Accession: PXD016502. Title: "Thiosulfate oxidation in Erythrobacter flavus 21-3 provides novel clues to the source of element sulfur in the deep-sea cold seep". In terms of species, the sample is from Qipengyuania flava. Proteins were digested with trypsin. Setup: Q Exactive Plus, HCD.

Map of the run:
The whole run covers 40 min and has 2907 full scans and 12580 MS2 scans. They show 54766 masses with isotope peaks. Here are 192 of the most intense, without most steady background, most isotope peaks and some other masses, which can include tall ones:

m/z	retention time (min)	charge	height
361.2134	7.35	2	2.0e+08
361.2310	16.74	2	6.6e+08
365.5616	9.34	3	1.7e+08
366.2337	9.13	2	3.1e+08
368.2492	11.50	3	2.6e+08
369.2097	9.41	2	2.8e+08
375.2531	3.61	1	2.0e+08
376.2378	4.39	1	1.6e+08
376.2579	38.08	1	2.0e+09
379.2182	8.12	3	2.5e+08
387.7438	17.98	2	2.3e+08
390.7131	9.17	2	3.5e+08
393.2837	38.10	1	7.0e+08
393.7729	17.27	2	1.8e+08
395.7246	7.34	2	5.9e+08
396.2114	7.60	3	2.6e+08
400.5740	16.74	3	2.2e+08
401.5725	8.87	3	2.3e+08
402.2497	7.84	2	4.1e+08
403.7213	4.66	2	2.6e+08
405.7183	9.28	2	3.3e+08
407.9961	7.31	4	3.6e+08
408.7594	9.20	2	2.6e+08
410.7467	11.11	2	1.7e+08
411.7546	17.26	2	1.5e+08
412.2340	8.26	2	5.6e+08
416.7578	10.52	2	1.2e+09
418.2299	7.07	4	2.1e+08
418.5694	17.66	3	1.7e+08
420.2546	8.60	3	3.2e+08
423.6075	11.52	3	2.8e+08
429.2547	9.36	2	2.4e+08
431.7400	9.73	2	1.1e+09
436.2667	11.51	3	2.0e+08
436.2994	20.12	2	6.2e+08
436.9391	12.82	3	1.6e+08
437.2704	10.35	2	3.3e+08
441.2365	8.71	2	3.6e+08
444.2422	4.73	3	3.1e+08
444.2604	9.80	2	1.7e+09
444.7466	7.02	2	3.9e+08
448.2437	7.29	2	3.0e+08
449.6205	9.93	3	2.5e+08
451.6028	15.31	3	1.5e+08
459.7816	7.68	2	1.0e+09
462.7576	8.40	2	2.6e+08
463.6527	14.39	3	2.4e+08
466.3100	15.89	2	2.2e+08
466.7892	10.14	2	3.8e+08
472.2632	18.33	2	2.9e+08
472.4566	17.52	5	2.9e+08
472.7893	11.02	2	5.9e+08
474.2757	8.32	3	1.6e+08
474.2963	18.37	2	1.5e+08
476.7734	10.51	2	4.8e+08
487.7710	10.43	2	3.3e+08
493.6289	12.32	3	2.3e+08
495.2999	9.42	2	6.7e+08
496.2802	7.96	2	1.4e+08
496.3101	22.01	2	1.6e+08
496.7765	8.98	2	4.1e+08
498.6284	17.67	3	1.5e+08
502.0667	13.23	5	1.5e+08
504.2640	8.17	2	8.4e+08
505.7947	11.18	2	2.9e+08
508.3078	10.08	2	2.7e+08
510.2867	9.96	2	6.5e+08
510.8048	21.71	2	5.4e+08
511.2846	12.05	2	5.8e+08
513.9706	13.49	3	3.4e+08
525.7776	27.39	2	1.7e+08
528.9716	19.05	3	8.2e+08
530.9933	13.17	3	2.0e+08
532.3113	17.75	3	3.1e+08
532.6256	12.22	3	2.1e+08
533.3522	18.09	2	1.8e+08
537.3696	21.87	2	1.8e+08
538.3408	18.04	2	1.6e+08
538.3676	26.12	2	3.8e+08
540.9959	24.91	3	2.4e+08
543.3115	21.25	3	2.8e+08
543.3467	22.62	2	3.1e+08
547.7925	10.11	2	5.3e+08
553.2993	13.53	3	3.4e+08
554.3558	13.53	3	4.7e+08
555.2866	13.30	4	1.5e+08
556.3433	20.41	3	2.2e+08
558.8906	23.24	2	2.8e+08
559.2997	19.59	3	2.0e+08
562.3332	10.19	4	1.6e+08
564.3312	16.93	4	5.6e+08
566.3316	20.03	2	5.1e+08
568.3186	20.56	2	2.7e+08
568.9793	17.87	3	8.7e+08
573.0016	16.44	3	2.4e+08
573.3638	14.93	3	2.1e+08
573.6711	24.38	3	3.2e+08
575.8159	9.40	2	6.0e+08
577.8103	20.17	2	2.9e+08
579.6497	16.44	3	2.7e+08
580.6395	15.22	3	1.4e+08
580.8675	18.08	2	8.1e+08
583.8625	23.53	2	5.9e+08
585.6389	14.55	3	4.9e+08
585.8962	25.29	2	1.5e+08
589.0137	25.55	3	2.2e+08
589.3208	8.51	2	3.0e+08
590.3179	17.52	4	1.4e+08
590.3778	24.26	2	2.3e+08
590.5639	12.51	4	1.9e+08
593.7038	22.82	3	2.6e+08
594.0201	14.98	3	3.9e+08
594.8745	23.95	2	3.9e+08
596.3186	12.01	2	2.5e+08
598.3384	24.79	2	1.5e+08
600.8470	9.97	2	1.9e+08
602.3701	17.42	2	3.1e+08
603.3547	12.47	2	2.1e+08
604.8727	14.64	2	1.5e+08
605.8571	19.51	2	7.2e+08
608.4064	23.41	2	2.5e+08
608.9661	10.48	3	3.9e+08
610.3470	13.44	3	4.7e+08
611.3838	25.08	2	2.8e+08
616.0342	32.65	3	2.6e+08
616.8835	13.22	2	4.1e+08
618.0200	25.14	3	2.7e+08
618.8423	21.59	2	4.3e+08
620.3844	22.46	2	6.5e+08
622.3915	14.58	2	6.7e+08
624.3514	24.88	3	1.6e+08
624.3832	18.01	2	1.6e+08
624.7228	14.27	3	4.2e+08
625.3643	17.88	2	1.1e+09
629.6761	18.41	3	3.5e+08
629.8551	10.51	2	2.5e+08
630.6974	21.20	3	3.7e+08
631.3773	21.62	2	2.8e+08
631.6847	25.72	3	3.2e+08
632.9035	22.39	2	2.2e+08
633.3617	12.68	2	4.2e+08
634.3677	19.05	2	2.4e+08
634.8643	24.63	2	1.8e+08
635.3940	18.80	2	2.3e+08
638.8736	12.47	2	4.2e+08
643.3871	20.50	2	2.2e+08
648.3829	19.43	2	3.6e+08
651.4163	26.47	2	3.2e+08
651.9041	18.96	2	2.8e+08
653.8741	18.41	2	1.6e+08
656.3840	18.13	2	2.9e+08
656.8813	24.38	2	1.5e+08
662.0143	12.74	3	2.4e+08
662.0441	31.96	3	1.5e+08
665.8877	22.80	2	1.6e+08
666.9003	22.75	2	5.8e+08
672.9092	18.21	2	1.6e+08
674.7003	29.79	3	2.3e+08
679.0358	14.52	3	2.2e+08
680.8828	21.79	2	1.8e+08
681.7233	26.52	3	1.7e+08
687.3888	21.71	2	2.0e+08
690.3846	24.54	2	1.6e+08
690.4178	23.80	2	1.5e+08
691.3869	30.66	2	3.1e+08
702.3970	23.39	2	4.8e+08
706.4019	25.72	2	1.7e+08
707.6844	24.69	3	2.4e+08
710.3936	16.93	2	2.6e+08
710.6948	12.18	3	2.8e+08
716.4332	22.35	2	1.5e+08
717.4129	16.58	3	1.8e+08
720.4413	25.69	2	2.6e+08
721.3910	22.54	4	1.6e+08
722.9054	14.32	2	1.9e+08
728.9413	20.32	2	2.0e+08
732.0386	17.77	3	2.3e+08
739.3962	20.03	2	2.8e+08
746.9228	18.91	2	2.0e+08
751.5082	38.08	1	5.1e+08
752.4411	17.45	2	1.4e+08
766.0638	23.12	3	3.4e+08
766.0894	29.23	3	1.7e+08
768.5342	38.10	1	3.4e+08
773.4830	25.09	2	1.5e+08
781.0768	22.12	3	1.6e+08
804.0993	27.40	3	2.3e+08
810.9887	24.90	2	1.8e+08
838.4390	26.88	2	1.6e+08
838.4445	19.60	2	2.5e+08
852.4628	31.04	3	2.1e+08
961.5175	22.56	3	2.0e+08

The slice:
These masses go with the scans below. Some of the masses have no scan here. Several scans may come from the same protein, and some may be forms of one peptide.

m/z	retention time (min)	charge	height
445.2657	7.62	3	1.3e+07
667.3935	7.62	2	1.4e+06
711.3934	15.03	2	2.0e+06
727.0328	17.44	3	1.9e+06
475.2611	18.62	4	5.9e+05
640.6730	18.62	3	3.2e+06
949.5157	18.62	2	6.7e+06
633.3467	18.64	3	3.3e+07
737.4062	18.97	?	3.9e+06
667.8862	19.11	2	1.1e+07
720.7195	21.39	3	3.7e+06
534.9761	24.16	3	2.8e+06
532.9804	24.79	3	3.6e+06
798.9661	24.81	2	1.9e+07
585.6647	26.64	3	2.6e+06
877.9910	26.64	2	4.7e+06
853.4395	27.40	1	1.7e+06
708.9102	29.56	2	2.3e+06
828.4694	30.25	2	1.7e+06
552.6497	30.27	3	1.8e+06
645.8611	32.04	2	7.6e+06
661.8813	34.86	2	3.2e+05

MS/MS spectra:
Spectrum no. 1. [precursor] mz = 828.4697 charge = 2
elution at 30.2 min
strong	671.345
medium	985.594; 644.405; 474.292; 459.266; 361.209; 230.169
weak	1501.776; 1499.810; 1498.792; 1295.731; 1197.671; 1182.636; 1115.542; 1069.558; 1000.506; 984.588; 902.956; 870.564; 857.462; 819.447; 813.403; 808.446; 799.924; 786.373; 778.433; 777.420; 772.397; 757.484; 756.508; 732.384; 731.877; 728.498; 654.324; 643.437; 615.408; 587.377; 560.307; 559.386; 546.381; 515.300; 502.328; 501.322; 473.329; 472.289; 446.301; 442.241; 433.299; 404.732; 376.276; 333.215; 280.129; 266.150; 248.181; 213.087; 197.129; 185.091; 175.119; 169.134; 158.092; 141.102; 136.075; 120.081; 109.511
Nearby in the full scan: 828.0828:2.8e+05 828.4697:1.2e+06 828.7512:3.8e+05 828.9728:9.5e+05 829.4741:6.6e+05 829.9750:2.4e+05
Interpretation: (+229.16)-MLLGIIDPDQGVR
Reliability: 0.99
Identified fragments:
158.092  y1-NH3
175.119  y1
185.091  DP-CO internal
213.087  DP internal
230.169  intact tag
333.215  a1
361.209  b1
442.241  y4-NH3
446.301  a2
459.266  y4
474.292  b2
559.386  a3
587.377  b3
644.405  b4
654.324  y6-NH3
671.345  y6
757.484  b5
786.373  y7
870.564  b6
985.594  b7
1069.558  y10
1182.636  y11
1197.671  b9
1295.731  y12

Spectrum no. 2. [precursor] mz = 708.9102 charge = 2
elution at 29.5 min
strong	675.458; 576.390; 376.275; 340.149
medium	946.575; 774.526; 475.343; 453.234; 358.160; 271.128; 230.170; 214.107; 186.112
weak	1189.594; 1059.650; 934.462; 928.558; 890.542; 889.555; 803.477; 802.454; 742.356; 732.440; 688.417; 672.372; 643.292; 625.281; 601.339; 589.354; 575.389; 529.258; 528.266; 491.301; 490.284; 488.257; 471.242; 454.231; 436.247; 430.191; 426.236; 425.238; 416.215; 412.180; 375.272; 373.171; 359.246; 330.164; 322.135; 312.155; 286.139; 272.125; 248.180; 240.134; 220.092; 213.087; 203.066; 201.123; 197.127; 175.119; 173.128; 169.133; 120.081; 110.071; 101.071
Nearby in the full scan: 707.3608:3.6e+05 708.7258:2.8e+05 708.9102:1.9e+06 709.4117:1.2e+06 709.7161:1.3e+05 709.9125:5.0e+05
Interpretation: unknown

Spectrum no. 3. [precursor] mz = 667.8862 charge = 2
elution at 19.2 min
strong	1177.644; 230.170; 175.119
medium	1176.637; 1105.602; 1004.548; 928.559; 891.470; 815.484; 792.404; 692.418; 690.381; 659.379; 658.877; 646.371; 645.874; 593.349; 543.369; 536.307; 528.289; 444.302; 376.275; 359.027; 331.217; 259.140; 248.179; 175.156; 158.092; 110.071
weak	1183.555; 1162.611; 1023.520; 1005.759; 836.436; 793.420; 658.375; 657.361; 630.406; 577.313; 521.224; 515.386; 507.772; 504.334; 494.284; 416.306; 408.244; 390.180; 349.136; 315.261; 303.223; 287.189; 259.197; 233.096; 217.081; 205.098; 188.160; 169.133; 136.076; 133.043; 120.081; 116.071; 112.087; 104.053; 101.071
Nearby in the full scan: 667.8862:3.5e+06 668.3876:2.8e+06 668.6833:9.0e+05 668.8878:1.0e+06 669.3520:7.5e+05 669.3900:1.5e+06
Interpretation: (+229.16)-TLVSQGLMTR
Reliability: 0.99
Identified fragments:
101.071  immonium Q
104.053  immonium M
112.087  immonium R-NH3
158.092  y1-NH3
175.119  y1
230.170  intact tag
259.140  y2-NH3
303.223  a1
331.217  b1
390.180  y3-NH3
416.306  a2
444.302  b2
515.386  a3
543.369  b3
577.313  y5
630.406  b4
658.877  prec-H2O++
659.379  prec-NH3++
792.404  y7
815.484  b6
891.470  y8
928.559  b7
1004.548  y9

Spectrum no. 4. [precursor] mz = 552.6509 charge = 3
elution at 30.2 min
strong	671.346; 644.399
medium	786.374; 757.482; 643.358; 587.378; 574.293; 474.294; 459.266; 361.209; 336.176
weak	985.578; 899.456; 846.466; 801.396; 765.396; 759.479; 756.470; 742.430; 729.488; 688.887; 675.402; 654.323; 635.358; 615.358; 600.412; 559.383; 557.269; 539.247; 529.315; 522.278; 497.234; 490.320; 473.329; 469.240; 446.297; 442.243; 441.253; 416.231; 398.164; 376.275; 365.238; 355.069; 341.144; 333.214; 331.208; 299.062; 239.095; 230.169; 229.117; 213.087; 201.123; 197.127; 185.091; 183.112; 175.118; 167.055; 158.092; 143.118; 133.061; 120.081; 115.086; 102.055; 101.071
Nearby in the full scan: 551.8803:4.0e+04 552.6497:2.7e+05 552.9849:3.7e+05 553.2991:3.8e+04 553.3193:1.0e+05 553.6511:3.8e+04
The same neutral mass as scan 1, at another charge and at about the same time. Shared peaks include scan 1's b2, b3, b4, b5, y1, y4, y6 and y7.
Interpretation: (+229.16)-MLLGIIDPDQGVR
Reliability: 0.99
Identified fragments:
101.071  immonium Q
158.092  y1-NH3
175.118  y1
185.091  DP-CO internal
201.123  ID-CO internal
213.087  DP internal
229.117  ID internal
230.169  intact tag
331.208  y3
333.214  a1
336.176  y6++
341.144  PDQ internal
361.209  b1
398.164  PDQG internal
441.253  y4-H2O
442.243  y4-NH3
446.297  a2
459.266  y4
474.294  b2
497.234  PDQGV internal
557.269  y5-NH3
559.383  a3
574.293  y5
587.378  b3
644.399  b4
654.323  y6-NH3
671.346  y6
729.488  a5
757.482  b5
786.374  y7
899.456  y8

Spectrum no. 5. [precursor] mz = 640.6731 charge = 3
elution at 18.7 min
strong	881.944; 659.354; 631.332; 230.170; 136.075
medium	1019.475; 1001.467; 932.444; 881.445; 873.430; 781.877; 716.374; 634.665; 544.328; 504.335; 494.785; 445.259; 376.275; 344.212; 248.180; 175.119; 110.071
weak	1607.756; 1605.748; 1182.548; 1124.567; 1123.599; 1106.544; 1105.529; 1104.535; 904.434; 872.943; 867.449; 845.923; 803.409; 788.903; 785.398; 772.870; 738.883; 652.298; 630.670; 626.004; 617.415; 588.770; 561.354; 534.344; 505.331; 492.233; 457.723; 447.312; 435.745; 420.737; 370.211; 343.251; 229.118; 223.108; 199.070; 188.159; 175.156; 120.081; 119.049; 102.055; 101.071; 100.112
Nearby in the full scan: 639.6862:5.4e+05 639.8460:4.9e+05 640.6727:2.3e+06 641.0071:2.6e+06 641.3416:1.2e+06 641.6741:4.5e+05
Interpretation: unidentified

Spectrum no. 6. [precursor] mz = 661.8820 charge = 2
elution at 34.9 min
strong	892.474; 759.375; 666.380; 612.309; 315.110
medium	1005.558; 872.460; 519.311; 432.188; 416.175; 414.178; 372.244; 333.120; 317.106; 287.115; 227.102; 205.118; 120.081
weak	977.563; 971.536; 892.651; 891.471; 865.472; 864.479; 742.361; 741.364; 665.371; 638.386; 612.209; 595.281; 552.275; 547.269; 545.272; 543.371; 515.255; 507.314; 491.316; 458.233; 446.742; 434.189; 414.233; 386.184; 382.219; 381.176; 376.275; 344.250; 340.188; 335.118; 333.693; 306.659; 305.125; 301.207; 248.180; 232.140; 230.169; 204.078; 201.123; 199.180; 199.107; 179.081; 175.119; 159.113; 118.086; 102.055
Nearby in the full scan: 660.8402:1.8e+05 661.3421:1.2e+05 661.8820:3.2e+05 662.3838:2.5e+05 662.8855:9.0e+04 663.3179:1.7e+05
Interpretation: (+229.16)-AAFFPELLSV
Reliability: 0.99
Identified fragments:
102.055  immonium E
118.086  y1
120.081  immonium F
205.118  y2
230.169  intact tag
301.207  b1
340.188  PEL internal
344.250  a2
372.244  b2
491.316  a3
519.311  b3
638.386  a4
666.380  b4
864.479  a6
892.474  b6
977.563  a7
1005.558  b7

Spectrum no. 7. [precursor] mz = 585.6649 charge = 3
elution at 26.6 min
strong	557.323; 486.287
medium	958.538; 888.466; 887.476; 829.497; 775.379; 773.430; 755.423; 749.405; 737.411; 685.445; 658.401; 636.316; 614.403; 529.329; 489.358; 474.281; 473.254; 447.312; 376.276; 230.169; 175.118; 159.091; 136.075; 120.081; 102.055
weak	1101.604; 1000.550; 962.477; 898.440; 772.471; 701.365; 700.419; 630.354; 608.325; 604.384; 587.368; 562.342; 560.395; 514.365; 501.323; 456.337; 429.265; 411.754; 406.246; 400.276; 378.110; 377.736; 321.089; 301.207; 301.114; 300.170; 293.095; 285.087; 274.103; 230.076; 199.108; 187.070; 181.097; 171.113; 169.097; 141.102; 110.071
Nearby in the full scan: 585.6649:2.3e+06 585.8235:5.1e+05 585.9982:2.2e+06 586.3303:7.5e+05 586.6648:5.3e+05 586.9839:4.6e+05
Interpretation: (+229.16)-AQGAPTLNDAIWLR
Reliability: 0.99
Identified fragments:
159.091  immonium W
175.118  y1
230.169  intact tag
301.114  NDA internal
301.207  b1
429.265  b2
474.281  y3
486.287  b3
529.329  a4
557.323  b4
587.368  y4
658.401  y5
737.411  b6-H2O
755.423  b6
773.430  y6
887.476  y7
1000.550  y8
1101.604  y9

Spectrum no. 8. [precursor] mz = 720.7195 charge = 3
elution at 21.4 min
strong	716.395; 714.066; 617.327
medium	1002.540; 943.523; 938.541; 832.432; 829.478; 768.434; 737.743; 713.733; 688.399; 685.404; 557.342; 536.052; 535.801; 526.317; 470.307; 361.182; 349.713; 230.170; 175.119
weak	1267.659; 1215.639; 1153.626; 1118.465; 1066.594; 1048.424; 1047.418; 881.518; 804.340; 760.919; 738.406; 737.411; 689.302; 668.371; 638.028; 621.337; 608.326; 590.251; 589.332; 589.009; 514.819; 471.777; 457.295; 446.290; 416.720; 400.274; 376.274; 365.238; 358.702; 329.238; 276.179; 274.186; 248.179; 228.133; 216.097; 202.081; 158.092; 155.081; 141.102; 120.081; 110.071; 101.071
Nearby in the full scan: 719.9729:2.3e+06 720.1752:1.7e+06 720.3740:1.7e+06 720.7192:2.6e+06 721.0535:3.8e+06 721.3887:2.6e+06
Interpretation: (+229.16)-GLGC(+57.02)VINSQGIM(+15.99)QSPVVR
Reliability: 0.99
Identified fragments:
101.071  immonium Q
158.092  y1-NH3
175.119  y1
202.081  NS internal
216.097  SQ internal
228.133  IN internal
230.170  intact tag
274.186  y2
400.274  b2
416.720  y7++
457.295  b3
470.307  y4
557.342  y5
589.332  a4
617.327  b4
668.371  y6-NH3
685.404  y6
688.399  a5
716.395  b5
768.434  y7-CH4SO
829.478  b6
832.432  y7
881.518  y8-CH4SO
938.541  y9-CH4SO
943.523  b7
1002.540  y9
1066.594  y10-CH4SO
1153.626  y11-CH4SO
1215.639  b10

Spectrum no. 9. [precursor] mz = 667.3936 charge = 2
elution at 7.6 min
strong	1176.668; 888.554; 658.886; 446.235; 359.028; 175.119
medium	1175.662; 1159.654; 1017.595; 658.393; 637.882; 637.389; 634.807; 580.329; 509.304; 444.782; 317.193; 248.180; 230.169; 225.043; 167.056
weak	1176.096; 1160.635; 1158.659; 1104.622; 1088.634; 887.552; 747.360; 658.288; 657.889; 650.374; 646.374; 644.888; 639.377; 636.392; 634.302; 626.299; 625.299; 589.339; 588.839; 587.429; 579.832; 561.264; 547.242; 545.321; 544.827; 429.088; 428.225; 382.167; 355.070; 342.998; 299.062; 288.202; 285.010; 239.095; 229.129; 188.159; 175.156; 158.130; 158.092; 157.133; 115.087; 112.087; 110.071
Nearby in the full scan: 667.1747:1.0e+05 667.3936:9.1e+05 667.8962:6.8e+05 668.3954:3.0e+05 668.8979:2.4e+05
Interpretation: (+229.16)-K(+229.16)SVDEAAR
Reliability: 0.99
Identified fragments:
112.087  immonium R-NH3
158.092  y1-NH3
175.119  y1
229.129  y2-NH3
230.169  intact tag
317.193  y3
428.225  y4-H2O
444.782  b4++
446.235  y4
509.304  b5++
544.827  b6++
561.264  y5
580.329  b7++
587.429  b1
658.393  prec-H2O++
658.886  prec-NH3++
747.360  y7
888.554  b4
1017.595  b5
1088.634  b6
1159.654  b7

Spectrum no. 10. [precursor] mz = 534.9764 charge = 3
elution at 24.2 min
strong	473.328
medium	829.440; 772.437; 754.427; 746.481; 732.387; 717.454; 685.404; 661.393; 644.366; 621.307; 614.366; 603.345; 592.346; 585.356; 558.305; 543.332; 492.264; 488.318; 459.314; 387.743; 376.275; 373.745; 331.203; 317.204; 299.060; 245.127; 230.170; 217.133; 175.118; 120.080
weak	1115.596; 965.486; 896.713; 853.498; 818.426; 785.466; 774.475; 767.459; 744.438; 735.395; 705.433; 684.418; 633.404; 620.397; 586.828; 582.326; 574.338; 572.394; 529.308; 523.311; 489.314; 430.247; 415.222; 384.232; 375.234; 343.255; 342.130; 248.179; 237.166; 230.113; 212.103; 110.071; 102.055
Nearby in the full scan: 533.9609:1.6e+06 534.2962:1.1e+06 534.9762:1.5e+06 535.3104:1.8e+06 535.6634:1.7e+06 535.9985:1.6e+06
Interpretation: (+229.16)-RGFAIPEDILSR
Reliability: 0.99
Identified fragments:
102.055  immonium E
120.080  immonium F
175.118  y1
230.170  intact tag
245.127  y2-NH3
331.203  b4++
342.130  PED internal
375.234  y3
387.743  b5++
415.222  y7++
488.318  y4
558.305  b8++
603.345  y5
633.404  a4
644.366  b4-NH3
661.393  b4
732.387  y6
746.481  a5
774.475  b5
829.440  y7
1115.596  b8

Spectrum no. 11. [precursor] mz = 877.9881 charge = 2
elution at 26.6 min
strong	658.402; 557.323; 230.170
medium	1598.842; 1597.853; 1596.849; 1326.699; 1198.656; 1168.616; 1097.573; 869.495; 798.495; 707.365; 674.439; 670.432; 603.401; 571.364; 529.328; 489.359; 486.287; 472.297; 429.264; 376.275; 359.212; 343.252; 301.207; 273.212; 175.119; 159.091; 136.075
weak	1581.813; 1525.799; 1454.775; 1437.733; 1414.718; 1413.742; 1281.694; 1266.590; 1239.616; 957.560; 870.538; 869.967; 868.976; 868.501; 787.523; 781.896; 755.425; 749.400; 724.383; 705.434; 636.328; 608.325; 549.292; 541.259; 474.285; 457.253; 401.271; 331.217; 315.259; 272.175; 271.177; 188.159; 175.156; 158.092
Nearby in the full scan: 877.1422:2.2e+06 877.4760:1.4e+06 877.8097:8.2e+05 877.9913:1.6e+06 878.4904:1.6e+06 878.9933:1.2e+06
The same neutral mass as scan 7, in a different charge state and at about the same time. Shared peaks include scan 7's b1, b2, b3, b4, b6, y1, y3 and y5.
Interpretation: (+229.16)-AQGAPTLNDAIWLR
Reliability: 0.99
Identified fragments:
158.092  y1-NH3
159.091  immonium W
175.119  y1
230.170  intact tag
271.177  y2-NH3
273.212  a1
301.207  b1
401.271  a2
429.264  b2
457.253  y3-NH3
474.285  y3
486.287  b3
529.328  a4
541.259  PTLND internal
557.323  b4
658.402  y5
755.425  b6
868.501  b7
868.976  prec-H2O++
1097.573  b9
1168.616  b10
1198.656  y10
1281.694  b11
1326.699  y12
1437.733  y13-NH3
1454.775  y13

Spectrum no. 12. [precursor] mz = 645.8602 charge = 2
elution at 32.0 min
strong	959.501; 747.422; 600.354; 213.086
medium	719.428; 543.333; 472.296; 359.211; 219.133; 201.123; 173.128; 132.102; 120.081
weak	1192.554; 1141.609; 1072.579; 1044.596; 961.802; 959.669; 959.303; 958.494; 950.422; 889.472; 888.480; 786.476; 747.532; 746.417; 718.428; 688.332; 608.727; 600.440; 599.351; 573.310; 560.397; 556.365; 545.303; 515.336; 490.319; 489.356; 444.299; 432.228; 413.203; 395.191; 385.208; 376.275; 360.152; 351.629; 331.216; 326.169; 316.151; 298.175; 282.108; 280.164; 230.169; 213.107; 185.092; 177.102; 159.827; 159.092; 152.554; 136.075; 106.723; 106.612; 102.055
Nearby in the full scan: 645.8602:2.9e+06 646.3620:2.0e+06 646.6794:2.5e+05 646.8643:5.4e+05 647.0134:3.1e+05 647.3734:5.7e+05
Interpretation: (+229.16)-ELAGFPDISI
Reliability: 0.99
Identified fragments:
102.055  immonium E
120.081  immonium F
132.102  y1
185.092  PD-CO internal
201.123  y2-H2O
213.086  PD internal
219.133  y2
230.169  intact tag
316.151  DIS internal
326.169  PDI internal
331.216  a1
359.211  b1
360.152  FPD internal
413.203  PDIS internal
444.299  a2
472.296  b2
515.336  a3
543.333  b3
600.354  b4
719.428  a5
747.422  b5
959.501  b7
1044.596  a8
1072.579  b8
1141.609  b9-H2O

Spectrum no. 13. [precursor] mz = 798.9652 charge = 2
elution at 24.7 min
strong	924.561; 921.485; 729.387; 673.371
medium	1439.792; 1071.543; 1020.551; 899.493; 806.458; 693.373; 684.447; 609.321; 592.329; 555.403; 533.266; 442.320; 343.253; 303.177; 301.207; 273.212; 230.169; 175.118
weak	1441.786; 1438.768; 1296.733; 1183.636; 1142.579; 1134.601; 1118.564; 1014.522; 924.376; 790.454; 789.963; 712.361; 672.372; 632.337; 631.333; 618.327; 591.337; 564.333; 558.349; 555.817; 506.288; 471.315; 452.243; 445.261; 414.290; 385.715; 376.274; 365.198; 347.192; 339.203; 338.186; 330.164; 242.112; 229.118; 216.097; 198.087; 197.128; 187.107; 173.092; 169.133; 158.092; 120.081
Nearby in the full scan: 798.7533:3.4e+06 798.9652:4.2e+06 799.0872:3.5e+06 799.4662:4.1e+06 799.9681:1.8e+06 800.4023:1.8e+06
Interpretation: (+229.16)-ALGSDPLQVAALGR
Reliability: 0.90
Identified fragments:
158.092  y1-NH3
175.118  y1
230.169  intact tag
273.212  a1
301.207  b1
339.203  PLQ internal
414.290  b2
471.315  b3
558.349  b4
592.329  y12++
673.371  b5
789.963  prec-H2O++
790.454  prec-NH3++
924.561  y9
1183.636  y12
1296.733  y13

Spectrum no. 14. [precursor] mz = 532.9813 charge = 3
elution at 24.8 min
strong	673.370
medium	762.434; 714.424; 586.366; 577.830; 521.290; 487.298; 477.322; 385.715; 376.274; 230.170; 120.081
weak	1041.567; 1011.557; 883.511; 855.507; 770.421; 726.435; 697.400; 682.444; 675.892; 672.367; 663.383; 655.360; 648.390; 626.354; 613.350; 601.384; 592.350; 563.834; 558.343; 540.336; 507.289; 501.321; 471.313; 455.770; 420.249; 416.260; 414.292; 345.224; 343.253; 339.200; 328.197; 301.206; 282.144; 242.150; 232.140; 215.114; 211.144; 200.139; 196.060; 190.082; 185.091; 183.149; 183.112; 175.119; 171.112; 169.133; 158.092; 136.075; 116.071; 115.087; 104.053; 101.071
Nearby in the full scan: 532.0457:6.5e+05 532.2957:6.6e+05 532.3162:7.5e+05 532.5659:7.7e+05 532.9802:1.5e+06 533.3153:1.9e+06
Same neutral mass as scan 13, at another charge and at about the same time. Recurring here: that scan's b1, b2, b3, b4, b5 and y1.
Interpretation: (+229.16)-ALGSDPLQVAALGR
Reliability: 0.99
Identified fragments:
101.071  immonium Q
158.092  y1-NH3
171.112  LG internal
175.119  y1
183.149  PL-CO internal
211.144  PL internal
215.114  y2-NH3
230.170  intact tag
232.140  y2
242.150  LQ internal
301.206  b1
328.197  y3-NH3
339.200  PLQ internal
345.224  y3
414.292  b2
416.260  y4
471.313  b3
487.298  y5
540.336  b4-H2O
558.343  b4
586.366  y6
655.360  b5-H2O
673.370  b5
697.400  y7-NH3
714.424  y7
770.421  b6
855.507  a7
883.511  b7
1011.557  b8

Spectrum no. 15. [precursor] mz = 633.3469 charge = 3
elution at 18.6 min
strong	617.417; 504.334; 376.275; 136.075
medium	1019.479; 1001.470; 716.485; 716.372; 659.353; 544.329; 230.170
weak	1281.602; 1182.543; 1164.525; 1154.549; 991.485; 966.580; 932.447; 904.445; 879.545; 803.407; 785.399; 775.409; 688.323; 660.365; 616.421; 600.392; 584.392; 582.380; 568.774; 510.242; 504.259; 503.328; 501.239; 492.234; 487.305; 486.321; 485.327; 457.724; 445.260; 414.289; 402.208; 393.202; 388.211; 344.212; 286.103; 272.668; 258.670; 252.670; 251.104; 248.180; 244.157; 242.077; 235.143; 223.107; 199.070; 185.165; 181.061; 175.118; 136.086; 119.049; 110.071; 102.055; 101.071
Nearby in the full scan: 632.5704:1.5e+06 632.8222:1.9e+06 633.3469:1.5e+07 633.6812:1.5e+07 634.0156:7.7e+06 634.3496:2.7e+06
Interpretation: (+229.16)-NTVDGSESYVLQK(+229.16)
Reliability: 0.99
Identified fragments:
101.071  immonium Q
102.055  immonium E
136.075  immonium Y
223.107  SY-CO internal
230.170  intact tag
244.157  y2-NH3++
251.104  SY internal
252.670  y2++
344.212  b1
376.275  y1
445.260  b2
486.321  y2-H2O
487.305  y2-NH3
504.334  y2
544.329  b3
600.392  y3-NH3
617.417  y3
659.353  b4
716.372  b5
716.485  y4
775.409  a6
785.399  b6-H2O
803.407  b6
879.545  y5
932.447  b7
966.580  y6
991.485  a8
1001.470  b8-H2O
1019.479  b8
1154.549  a9
1164.525  b9-H2O
1182.543  b9
1281.602  b10

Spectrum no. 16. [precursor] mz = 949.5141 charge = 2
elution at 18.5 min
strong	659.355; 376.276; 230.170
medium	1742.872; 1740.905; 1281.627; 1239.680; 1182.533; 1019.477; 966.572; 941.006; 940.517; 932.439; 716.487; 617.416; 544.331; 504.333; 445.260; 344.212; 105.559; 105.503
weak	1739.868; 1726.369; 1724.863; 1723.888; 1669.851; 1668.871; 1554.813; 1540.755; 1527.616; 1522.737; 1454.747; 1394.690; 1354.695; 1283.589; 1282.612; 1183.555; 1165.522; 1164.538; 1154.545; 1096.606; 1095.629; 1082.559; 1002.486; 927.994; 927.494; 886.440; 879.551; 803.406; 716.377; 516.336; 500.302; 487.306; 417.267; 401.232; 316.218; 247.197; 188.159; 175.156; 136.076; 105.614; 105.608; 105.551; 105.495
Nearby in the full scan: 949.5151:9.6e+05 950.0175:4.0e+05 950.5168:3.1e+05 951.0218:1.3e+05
Same neutral mass as scan 15, at another charge and at about the same time. Shared peaks include scan 15's b9, b10, y1, y2, y3, y4, y5 and y6.
Interpretation: (+229.16)-NTVDGSESYVLQK(+229.16)
Reliability: 0.99
Identified fragments:
136.076  immonium Y
230.170  intact tag
316.218  a1
344.212  b1
376.276  y1
417.267  a2
445.260  b2
487.306  y2-NH3
504.333  y2
516.336  a3
544.331  b3
617.416  y3
659.355  b4
716.377  b5
716.487  y4
803.406  b6
879.551  y5
932.439  b7
940.517  prec-H2O++
941.006  prec-NH3++
966.572  y6
1019.477  b8
1095.629  y7
1154.545  a9
1164.538  b9-H2O
1165.522  b9-NH3
1182.533  b9
1239.680  y9
1281.627  b10
1354.695  y10
1394.690  b11
1522.737  b12
1554.813  y12

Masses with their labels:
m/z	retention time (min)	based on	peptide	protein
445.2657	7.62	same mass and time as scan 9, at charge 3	(+229.16)-K(+229.16)SVDEAAR	Oxidoreductase (A0A3T1CK77)
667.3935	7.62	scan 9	(+229.16)-K(+229.16)SVDEAAR	Oxidoreductase (A0A3T1CK77)
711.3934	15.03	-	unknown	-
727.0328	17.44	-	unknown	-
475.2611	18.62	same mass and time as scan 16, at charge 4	(+229.16)-NTVDGSESYVLQK(+229.16)	ribBA
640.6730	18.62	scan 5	unknown	-
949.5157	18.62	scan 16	(+229.16)-NTVDGSESYVLQK(+229.16)	ribBA
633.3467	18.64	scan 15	(+229.16)-NTVDGSESYVLQK(+229.16)	ribBA
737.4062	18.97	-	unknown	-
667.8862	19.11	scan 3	(+229.16)-TLVSQGLMTR	ribBA
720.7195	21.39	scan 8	(+229.16)-GLGC(+57.02)VINSQGIM(+15.99)QSPVVR	Oxidoreductase (A0A3T1CK77)
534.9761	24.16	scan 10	(+229.16)-RGFAIPEDILSR	kynA
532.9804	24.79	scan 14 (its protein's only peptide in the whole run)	(+229.16)-ALGSDPLQVAALGR	beta-N-acetylhexosaminidase (A0A5P6NAL1) (rests on one peptide)
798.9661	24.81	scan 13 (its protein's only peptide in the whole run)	(+229.16)-ALGSDPLQVAALGR	beta-N-acetylhexosaminidase (A0A5P6NAL1) (rests on one peptide)
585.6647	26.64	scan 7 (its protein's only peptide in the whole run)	(+229.16)-AQGAPTLNDAIWLR	ccoP (rests on one peptide)
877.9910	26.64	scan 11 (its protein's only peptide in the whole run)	(+229.16)-AQGAPTLNDAIWLR	ccoP (rests on one peptide)
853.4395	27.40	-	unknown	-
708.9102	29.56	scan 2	unknown	-
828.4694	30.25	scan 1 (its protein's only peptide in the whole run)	(+229.16)-MLLGIIDPDQGVR	ABC transporter ATP-binding protein (A0A3T1CF90) (rests on one peptide)
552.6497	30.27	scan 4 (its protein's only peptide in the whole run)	(+229.16)-MLLGIIDPDQGVR	ABC transporter ATP-binding protein (A0A3T1CF90) (rests on one peptide)
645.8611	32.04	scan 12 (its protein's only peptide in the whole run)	(+229.16)-ELAGFPDISI	Hydrogenase expression protein HupH (A0A5P6NBB0) (rests on one peptide)
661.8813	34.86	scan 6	(+229.16)-AAFFPELLSV	kynA

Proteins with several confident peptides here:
- Scans 3, 15 and 16: 2 peptides of 3,4-dihydroxy-2-butanone 4-phosphate synthase (ribBA, A0A3T1CIX9, Qipengyuania flava). These scans cover residues 9-18 and 289-301 of its 414 residues.
- Scans 6 and 10: 2 peptides of Tryptophan 2,3-dioxygenase (kynA, A0A5P6N834, Qipengyuania flava). These scans cover residues 160-171 and 250-259 of its 263 residues.
- Scans 8 and 9: 2 peptides of Oxidoreductase (EKJ_21800, A0A3T1CK77, Qipengyuania flava). These scans cover residues 167-184 and 218-225 of its 230 residues.